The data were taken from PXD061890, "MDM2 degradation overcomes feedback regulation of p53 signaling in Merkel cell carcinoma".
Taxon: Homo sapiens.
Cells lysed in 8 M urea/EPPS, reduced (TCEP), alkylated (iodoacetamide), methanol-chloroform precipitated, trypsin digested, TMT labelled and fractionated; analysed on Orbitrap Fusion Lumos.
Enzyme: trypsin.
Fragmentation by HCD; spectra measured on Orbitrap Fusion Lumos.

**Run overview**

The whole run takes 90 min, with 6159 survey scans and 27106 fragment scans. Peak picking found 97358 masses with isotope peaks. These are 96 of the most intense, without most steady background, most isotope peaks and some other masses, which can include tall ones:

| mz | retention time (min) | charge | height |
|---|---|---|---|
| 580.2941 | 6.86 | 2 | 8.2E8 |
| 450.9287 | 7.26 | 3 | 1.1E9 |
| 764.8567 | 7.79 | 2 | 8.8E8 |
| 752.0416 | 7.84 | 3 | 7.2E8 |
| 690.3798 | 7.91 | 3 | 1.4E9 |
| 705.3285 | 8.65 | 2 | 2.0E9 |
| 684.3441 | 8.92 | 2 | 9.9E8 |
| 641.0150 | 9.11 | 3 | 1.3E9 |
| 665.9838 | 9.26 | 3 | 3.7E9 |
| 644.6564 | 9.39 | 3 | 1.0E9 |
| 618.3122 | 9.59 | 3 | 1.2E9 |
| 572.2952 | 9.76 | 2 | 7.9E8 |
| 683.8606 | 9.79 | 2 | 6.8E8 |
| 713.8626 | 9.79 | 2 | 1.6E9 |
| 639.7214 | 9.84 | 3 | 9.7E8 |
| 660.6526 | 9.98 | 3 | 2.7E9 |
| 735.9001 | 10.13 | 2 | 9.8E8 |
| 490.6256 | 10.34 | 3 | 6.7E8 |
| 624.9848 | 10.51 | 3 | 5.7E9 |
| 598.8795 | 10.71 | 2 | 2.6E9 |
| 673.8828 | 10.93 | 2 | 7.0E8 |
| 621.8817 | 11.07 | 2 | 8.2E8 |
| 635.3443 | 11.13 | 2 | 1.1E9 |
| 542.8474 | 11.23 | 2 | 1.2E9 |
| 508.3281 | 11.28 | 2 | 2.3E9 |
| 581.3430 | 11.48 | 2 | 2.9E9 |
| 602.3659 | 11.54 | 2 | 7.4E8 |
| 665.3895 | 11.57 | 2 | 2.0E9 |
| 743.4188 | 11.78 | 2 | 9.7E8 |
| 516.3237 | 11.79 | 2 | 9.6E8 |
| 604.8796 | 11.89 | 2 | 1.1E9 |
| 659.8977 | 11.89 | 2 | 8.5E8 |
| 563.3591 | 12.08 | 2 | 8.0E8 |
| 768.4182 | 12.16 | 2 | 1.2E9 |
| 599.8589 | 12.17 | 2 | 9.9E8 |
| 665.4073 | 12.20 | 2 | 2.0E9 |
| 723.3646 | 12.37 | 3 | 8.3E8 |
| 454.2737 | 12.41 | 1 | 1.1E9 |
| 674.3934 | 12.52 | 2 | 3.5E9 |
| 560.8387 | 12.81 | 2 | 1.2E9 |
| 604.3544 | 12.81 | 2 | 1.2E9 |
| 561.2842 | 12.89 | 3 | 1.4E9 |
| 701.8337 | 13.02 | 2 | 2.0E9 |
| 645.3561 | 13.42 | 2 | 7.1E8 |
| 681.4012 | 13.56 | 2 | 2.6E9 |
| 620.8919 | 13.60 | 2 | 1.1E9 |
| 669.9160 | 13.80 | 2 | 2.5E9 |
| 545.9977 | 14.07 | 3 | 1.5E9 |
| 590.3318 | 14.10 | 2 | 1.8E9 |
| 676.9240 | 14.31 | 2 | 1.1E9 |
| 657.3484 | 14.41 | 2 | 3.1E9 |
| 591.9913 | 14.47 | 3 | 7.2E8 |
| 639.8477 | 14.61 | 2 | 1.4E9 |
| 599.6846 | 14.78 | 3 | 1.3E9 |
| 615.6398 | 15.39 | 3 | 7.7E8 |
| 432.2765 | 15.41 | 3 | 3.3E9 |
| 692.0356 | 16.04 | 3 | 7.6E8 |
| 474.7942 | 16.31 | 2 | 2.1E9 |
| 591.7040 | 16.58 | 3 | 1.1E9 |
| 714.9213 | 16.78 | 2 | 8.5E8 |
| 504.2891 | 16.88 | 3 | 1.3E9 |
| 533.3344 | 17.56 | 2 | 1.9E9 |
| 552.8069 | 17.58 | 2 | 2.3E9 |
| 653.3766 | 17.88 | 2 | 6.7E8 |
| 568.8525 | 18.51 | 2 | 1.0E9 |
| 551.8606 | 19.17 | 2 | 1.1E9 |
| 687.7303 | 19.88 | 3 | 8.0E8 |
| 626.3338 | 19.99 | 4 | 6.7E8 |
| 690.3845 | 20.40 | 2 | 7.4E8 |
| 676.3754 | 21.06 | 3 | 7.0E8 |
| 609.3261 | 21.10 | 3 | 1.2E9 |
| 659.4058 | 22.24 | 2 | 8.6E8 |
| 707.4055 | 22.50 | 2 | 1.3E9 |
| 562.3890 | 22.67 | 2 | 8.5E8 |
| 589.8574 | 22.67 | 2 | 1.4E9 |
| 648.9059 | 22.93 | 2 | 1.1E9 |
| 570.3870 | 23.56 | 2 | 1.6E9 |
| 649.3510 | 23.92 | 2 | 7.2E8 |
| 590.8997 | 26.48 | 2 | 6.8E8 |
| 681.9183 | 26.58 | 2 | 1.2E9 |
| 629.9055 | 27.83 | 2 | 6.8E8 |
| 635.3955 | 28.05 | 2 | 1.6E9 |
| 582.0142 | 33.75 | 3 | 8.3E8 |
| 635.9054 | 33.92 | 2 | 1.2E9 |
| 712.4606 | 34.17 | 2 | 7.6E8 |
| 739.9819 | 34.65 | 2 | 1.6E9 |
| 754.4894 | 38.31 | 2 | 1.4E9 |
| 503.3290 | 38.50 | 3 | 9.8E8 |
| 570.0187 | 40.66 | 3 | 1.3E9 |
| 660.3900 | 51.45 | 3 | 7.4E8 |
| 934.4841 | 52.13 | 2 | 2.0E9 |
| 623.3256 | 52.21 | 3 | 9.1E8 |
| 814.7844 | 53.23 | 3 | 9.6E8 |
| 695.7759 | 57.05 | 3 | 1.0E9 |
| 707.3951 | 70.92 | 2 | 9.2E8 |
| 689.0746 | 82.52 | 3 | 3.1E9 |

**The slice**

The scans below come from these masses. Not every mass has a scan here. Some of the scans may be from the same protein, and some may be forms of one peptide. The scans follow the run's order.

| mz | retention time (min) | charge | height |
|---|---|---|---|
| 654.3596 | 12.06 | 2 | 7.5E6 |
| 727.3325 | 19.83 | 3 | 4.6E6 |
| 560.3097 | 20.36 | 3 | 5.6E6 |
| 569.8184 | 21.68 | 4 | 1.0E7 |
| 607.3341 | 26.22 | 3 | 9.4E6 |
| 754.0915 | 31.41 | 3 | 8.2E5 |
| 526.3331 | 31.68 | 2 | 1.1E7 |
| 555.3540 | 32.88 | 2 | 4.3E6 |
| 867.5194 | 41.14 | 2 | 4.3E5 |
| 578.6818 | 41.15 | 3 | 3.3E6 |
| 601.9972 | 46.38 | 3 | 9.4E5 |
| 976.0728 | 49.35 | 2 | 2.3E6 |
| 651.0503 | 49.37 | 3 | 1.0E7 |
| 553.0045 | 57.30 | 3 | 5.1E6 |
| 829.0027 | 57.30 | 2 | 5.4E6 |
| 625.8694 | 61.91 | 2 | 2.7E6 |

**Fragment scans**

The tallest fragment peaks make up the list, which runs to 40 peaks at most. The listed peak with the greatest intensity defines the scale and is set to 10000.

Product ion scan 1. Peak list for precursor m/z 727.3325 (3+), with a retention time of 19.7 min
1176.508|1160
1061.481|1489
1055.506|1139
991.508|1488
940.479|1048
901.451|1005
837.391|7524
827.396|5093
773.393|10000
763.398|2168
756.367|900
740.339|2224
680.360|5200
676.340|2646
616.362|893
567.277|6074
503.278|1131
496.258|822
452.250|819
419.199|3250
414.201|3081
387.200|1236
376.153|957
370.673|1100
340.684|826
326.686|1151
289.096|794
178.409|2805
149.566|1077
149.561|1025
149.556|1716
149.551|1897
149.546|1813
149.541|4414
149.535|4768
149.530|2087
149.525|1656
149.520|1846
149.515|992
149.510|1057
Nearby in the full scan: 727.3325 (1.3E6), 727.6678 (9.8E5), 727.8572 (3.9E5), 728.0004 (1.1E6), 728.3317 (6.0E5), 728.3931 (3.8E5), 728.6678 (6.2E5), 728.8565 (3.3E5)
Sequences that fit:
1. [TMTpro]-M[Dioxidation]DLMIDC[Carbamidomethyl]QPPAM[Oxidation]SYR [0.30]
2. [TMTpro]-MDLM[Dioxidation]IDC[Carbamidomethyl]QPPAM[Oxidation]SYR [0.10]
Source protein: Integrator complex subunit 9 (INTS9, Q9NV88), if the peptide is right
Interpreted peaks (best match):
y7-CH4SO: 773.393
y7: 837.391
b4: 827.396
y7^2: 419.199
y6-CH4SO: 676.340
y6: 740.339
y9-CH4SO: 1061.481
y7-CH4SO^2: 387.200
y10-CH4SO: 1176.508
b6: 1055.506
y6^2: 370.673
b5: 940.479
y8-CH4SO: 901.451

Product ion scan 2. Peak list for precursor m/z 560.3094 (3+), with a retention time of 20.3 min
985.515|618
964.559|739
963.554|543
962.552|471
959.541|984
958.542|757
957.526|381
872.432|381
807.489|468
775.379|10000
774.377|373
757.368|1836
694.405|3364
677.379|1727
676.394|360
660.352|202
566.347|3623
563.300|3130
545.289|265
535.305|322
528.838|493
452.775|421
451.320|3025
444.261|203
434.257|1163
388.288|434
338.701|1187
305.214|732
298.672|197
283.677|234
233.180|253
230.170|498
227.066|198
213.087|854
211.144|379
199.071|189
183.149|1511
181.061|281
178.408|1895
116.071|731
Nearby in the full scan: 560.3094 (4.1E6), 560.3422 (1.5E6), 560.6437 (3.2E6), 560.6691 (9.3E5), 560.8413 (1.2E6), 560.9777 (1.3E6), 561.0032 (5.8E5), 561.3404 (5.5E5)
Sequences that fit:
1. [TMTpro]-EEPDPLQDK[TMTpro] [0.99]
Source protein: Protein FAM210A (FAM210A, Q96ND0)
Interpreted peaks:
b4: 775.379
y2: 566.347
y3: 694.405
b2: 563.300
y1: 451.320
b4-H2O: 757.368
y3-NH3: 677.379
int(PL-CO): 183.149
y3-H2O^2: 338.701
b1: 434.257
int(PD): 213.087
cleaved tag: 305.214
b6: 985.515
y4: 807.489
y5^2: 452.775
b5: 872.432
a6: 957.526
int(PL): 211.144
y3-H2O: 676.394
a2: 535.305
b2-H2O: 545.289
y2^2: 283.677
y5-NH3^2: 444.261
b3: 660.352

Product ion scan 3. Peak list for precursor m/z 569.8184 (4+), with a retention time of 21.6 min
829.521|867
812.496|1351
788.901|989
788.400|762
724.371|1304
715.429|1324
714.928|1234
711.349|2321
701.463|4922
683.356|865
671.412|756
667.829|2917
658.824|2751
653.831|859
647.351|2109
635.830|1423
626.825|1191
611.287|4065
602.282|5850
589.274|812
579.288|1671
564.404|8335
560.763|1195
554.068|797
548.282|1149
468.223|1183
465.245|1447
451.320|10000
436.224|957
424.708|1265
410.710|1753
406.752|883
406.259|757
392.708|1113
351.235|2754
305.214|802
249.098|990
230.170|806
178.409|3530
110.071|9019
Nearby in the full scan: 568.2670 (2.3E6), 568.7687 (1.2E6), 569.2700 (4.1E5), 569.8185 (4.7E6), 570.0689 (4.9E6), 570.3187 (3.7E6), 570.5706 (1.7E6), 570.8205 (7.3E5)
Sequences that fit:
1. [TMTpro]-C[Carbamidomethyl]M[Oxidation]VHSAGGTLIQHLK[TMTpro] [0.99]
Source protein: Acetoacetyl-CoA synthetase (AACS, Q86V21)
Interpreted peaks:
y1: 451.320
immonium H: 110.071
y2: 564.404
b9-H2O^2: 602.282
y3: 701.463
b9^2: 611.287
b10^2: 667.829
y3^2: 351.235
b10-H2O^2: 658.824
b3: 711.349
b3-CH4SO: 647.351
b1: 465.245
y4-NH3: 812.496
y11^2 13C: 715.429
b11^2: 724.371
b4^2: 424.708
y11^2: 714.928
b8^2: 560.763
b5^2: 468.223
b2-CH4SO: 548.282
b12^2 13C: 788.901
y4-NH3^2: 406.752
y4: 829.521
a3: 683.356
cleaved tag: 305.214
b12^2: 788.400
y10^2: 671.412

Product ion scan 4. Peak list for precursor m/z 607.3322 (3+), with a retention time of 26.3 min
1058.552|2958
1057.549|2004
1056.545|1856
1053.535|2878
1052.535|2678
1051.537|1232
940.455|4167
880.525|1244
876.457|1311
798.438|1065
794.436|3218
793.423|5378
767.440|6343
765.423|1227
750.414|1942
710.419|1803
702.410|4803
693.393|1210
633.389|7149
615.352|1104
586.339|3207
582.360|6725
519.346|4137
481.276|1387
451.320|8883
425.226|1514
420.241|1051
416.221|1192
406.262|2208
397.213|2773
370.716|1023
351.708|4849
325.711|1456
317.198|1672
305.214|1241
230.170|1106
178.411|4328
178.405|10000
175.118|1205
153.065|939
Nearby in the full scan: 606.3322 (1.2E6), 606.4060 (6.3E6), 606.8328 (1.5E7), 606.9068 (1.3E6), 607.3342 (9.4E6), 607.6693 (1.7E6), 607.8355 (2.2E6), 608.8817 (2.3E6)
Sequences that fit:
1. [TMTpro]-TLNC[Carbamidomethyl]M[Oxidation]IGQMK[TMTpro] [0.99]
Source protein: Exocyst complex component 5 (EXOC5, O00471)
Interpreted peaks:
y1: 451.320
b3: 633.389
y2: 582.360
y4: 767.440
b4: 793.423
b5: 940.455
b2: 519.346
b6: 1053.535
b1: 406.262
y4-NH3: 750.414
y3: 710.419
b5-CH4SO: 876.457
y5: 880.525
cleaved tag: 305.214
a4: 765.423
y3-NH3: 693.393

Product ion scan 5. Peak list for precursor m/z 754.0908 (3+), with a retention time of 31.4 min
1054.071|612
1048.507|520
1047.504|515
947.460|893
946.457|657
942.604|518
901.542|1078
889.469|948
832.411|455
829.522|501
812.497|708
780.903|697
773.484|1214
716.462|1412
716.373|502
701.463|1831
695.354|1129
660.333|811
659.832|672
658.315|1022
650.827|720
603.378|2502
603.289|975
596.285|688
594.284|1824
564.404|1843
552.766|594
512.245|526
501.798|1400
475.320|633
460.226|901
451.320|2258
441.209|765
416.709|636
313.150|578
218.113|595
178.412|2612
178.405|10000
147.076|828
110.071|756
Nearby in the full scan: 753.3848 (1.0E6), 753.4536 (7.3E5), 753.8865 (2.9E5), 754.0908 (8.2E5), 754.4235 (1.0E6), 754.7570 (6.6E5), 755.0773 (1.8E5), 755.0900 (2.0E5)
Compared with scan 3, the neutral mass is about 15.99 Da lighter. Shared peaks include that scan's y1, y2, y3 and y4. Shifted by that mass, divided by the ion's charge: that scan's b3 to 695.354, b4^2 to 416.709, b5^2 to 460.226, b8^2 to 552.766, b9^2 to 603.289.
Sequences that fit:
1. [TMTpro]-C[Carbamidomethyl]MVHSAGGTLIQHLK[TMTpro] [0.99]
Source protein: Acetoacetyl-CoA synthetase (AACS, Q86V21)
Interpreted peaks:
y1: 451.320
y2: 564.404
y3: 701.463
b9-H2O^2: 594.284
b3: 695.354
b9^2: 603.289
b5^2: 460.226
b10^2 13C: 660.333
immonium H: 110.071
b10-H2O^2: 650.827
y4-NH3: 812.497
b2: 596.285
b10^2: 659.832
b4^2: 416.709
b8^2: 552.766
b7 13C: 1048.507
y5: 942.604
b7: 1047.504
b11^2: 716.373
y4: 829.522
b4: 832.411

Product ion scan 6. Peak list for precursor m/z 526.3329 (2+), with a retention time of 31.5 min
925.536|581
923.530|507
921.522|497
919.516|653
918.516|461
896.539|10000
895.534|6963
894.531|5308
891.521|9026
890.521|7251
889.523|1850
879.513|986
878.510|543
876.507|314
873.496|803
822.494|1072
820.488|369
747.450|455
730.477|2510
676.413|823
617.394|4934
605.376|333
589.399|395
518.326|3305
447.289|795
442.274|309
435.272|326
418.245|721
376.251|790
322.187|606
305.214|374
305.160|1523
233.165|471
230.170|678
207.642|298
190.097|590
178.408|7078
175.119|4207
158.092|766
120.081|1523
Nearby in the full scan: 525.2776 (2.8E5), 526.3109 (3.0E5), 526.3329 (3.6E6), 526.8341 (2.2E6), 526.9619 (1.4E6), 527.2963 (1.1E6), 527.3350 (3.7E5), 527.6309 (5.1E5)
Sequences that fit:
1. [TMTpro]-AAAVFLR [0.70]
2. [TMTpro]-AAAFVLR [0.05]
Interpreted peaks (best match):
b4: 617.394
y1: 175.119
b3: 518.326
immonium F: 120.081
y6: 676.413
b2: 447.289
b1: 376.251
y1-NH3: 158.092
y3-NH3: 418.245
a4: 589.399
cleaved tag: 305.214
y5: 605.376
y3: 435.272

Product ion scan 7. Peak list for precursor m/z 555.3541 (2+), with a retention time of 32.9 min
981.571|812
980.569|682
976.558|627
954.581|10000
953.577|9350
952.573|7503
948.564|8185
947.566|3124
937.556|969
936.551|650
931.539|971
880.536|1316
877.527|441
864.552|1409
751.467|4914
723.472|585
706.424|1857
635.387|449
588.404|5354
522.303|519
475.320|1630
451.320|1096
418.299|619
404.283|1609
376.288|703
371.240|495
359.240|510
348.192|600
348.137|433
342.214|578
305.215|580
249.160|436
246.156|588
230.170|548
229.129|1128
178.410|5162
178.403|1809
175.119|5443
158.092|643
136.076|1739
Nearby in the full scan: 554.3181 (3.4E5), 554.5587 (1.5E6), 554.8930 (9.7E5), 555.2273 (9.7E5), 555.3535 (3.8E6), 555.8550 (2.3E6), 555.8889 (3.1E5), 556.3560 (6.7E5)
Sequences that fit:
1. [TMTpro]-VALYIAR [0.99]
Source protein: Acetoacetyl-CoA synthetase (AACS, Q86V21)
Interpreted peaks:
y1: 175.119
b3: 588.404
b4: 751.467
y6: 706.424
immonium Y: 136.076
b2: 475.320
b1: 404.283
b5: 864.552
y2-NH3: 229.129
a1: 376.288
y1-NH3: 158.092
int(ALY): 348.192
y2: 246.156
a4: 723.472
cleaved tag: 305.215
y3-NH3: 342.214
y4: 522.303
y3: 359.240
y5: 635.387

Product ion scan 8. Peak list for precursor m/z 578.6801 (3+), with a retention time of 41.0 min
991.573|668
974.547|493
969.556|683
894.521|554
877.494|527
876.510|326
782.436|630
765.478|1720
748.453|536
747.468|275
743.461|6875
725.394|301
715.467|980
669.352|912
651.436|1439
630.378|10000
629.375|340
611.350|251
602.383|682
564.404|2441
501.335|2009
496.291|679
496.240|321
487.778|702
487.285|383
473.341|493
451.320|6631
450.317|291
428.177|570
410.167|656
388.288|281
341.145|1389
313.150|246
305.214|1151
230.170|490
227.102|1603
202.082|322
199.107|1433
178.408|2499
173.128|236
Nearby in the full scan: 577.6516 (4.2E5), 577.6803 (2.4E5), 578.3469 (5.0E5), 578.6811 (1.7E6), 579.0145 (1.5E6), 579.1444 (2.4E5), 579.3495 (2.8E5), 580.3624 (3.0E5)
Sequences that fit:
1. [TMTpro]-PVELPENSLK[TMTpro] [0.99]
Source protein: T-complex protein 11-like protein 1 (TCP11L1, Q9NUJ3)
Interpreted peaks:
b3: 630.378
b4: 743.461
y1: 451.320
y2: 564.404
b2: 501.335
y4: 765.478
int(PE): 227.102
y3: 651.436
int(PE-CO): 199.107
int(PEN): 341.145
cleaved tag: 305.214
a4: 715.467
y6-NH3^2: 487.778
b6: 969.556
a3: 602.383
y6^2: 496.291
y6: 991.573
int(PENS): 428.177
y5: 894.521
y4-NH3: 748.453
y5-NH3: 877.494
a2: 473.341
y6-NH3: 974.547
y6-H2O^2: 487.285
y5-H2O: 876.510
int(NS): 202.082
y4-H2O: 747.468

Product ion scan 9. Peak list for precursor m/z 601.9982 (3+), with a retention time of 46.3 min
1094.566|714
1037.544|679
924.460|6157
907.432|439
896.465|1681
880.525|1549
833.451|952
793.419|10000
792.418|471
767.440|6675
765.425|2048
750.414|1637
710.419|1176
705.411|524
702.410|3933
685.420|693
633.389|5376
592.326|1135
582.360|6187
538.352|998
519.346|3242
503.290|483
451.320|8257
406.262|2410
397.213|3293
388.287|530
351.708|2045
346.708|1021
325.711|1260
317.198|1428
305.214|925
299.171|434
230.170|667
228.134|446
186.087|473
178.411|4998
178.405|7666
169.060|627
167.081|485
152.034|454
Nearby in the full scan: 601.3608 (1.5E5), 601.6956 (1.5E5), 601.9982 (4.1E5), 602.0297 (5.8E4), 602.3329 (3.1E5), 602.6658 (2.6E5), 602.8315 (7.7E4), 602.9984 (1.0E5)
Relative to scan 4, this peptide measures about 16.00 Da lighter. Shared peaks include that scan's b2, b3, b4, y1, y2, y3, y4 and y5. Moved by the same mass: scan 4's b5 to 924.460, b6 to 1037.544.
Sequences that fit:
1. [TMTpro]-TLNC[Carbamidomethyl]MIGQMK[TMTpro] [0.99]
Source protein: Exocyst complex component 5 (EXOC5, O00471)
Interpreted peaks:
b4: 793.419
y1: 451.320
y4: 767.440
y2: 582.360
b5: 924.460
b3: 633.389
b2: 519.346
b1: 406.262
a4: 765.425
a5: 896.465
y4-NH3: 750.414
y5: 880.525
y3: 710.419
cleaved tag: 305.214
b7: 1094.566
b6: 1037.544
int(GQ): 186.087
int(LN): 228.134
b5-NH3: 907.432
int(IGQ): 299.171

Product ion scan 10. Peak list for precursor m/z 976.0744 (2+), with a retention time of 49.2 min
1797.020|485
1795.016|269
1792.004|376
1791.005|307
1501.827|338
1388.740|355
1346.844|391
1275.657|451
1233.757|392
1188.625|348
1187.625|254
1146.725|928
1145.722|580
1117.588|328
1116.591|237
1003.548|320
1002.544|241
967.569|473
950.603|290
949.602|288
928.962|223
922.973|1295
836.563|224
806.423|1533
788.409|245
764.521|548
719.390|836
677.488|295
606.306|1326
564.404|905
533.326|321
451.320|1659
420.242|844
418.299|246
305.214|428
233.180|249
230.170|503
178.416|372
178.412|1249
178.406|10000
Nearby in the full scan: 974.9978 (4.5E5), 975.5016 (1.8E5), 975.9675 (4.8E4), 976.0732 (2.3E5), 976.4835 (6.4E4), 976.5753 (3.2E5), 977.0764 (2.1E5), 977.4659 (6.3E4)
Sequences that fit:
1. [TMTpro]-DADLSPVNASIIK[TMTpro] [0.99]
Source protein: Multiple PDZ domain protein (MPDZ, O75970)
Interpreted peaks:
y1: 451.320
b5: 806.423
b3: 606.306
y2: 564.404
b1: 420.242
b4: 719.390
y8: 1145.722
y4: 764.521
cleaved tag: 305.214
b9 13C: 1188.625
b8 13C: 1117.588
y3: 677.488
y6 13C: 950.603
y6: 949.602
b9: 1187.625
b5-H2O: 788.409
b7: 1002.544
b8: 1116.591

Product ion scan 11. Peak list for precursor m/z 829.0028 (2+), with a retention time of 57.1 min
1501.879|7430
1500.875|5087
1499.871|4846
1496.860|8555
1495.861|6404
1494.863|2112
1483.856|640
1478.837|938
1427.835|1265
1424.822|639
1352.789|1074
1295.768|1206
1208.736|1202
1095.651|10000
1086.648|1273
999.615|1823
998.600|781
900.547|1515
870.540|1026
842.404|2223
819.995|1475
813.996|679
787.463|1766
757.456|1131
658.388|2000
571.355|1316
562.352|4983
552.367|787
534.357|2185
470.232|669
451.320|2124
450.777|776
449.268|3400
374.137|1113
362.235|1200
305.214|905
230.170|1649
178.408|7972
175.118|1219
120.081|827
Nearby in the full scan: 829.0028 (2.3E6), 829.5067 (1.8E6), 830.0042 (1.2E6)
Sequences that fit:
1. [TMTpro]-GSLPQLVSPIVSR [0.99]
Source protein: Multiple PDZ domain protein (MPDZ, O75970)
Interpreted peaks:
y10: 1095.651
b3: 562.352
b2: 449.268
a3: 534.357
y6: 658.388
b7: 999.615
b5: 787.463
b6: 900.547
prec-H2O^2: 819.995
y5: 571.355
b8: 1086.648
y1: 175.118
y12: 1295.768
y11: 1208.736
b1: 362.235
y7: 757.456
y8: 870.540
cleaved tag: 305.214
y9: 998.600

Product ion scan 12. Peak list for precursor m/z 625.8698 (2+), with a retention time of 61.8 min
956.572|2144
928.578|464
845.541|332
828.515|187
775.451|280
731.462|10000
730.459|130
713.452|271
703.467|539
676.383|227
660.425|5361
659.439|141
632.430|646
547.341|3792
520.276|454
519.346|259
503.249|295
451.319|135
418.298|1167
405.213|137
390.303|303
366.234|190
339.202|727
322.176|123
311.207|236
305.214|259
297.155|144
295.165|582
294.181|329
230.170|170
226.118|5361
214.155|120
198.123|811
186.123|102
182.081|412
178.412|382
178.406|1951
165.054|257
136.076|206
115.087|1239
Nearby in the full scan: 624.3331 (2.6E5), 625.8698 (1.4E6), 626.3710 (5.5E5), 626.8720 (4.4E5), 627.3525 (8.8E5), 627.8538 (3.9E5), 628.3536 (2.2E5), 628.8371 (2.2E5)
Sequences that fit:
1. [TMTpro]-LEIAPQIY [0.99]
Source protein: TBC1 domain family member 5 (TBC1D5, Q92609)
Interpreted peaks:
b4: 731.462
int(PQ): 226.118
b3: 660.425
b2: 547.341
b6: 956.572
b1: 418.298
int(PQ-CO): 198.123
int(PQI): 339.202
a3: 632.430
y2: 295.165
a4: 703.467
a6: 928.578
y4: 520.276
y1: 182.081
a1: 390.303
y4-NH3: 503.249
b4-H2O: 713.452
cleaved tag: 305.214
a2: 519.346
immonium Y: 136.076
b5: 828.515
int(APQ): 297.155
y3-H2O: 405.213

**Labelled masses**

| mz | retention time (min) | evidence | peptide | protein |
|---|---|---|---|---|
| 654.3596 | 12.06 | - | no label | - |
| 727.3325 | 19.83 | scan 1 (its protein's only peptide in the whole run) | [TMTpro]-M[Dioxidation]DLMIDC[Carbamidomethyl]QPPAM[Oxidation]SYR (only a guess) | INTS9, if the peptide is right (rests on one peptide) |
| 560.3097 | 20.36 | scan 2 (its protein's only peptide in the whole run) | [TMTpro]-EEPDPLQDK[TMTpro] | FAM210A (rests on one peptide) |
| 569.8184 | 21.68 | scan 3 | [TMTpro]-C[Carbamidomethyl]M[Oxidation]VHSAGGTLIQHLK[TMTpro] | AACS |
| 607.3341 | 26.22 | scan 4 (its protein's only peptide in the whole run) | [TMTpro]-TLNC[Carbamidomethyl]M[Oxidation]IGQMK[TMTpro] | EXOC5 (rests on one peptide) |
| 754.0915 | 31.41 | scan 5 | [TMTpro]-C[Carbamidomethyl]MVHSAGGTLIQHLK[TMTpro] | AACS |
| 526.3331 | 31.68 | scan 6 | [TMTpro]-AAAVFLR (uncertain) | - |
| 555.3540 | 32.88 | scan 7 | [TMTpro]-VALYIAR | AACS |
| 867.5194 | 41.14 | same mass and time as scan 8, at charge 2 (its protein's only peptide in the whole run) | [TMTpro]-PVELPENSLK[TMTpro] | TCP11L1 (rests on one peptide) |
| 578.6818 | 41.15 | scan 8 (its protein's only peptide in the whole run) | [TMTpro]-PVELPENSLK[TMTpro] | TCP11L1 (rests on one peptide) |
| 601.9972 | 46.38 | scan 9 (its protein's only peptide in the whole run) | [TMTpro]-TLNC[Carbamidomethyl]MIGQMK[TMTpro] | EXOC5 (rests on one peptide) |
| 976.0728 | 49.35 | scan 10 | [TMTpro]-DADLSPVNASIIK[TMTpro] | MPDZ |
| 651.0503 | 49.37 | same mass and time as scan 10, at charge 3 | [TMTpro]-DADLSPVNASIIK[TMTpro] | MPDZ |
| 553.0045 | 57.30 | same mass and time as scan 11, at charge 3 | [TMTpro]-GSLPQLVSPIVSR | MPDZ |
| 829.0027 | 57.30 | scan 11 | [TMTpro]-GSLPQLVSPIVSR | MPDZ |
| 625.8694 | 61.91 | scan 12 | [TMTpro]-LEIAPQIY | TBC1D5 |

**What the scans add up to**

- Scans 3, 5 and 7: 2 peptides of Acetoacetyl-CoA synthetase (AACS, Q86V21). These scans cover residues 114-120 and 299-313 of its 672 residues.
- Scans 10 and 11: 2 peptides of Multiple PDZ domain protein (MPDZ, O75970). These scans cover residues 223-235 and 479-491 of its 2070 residues.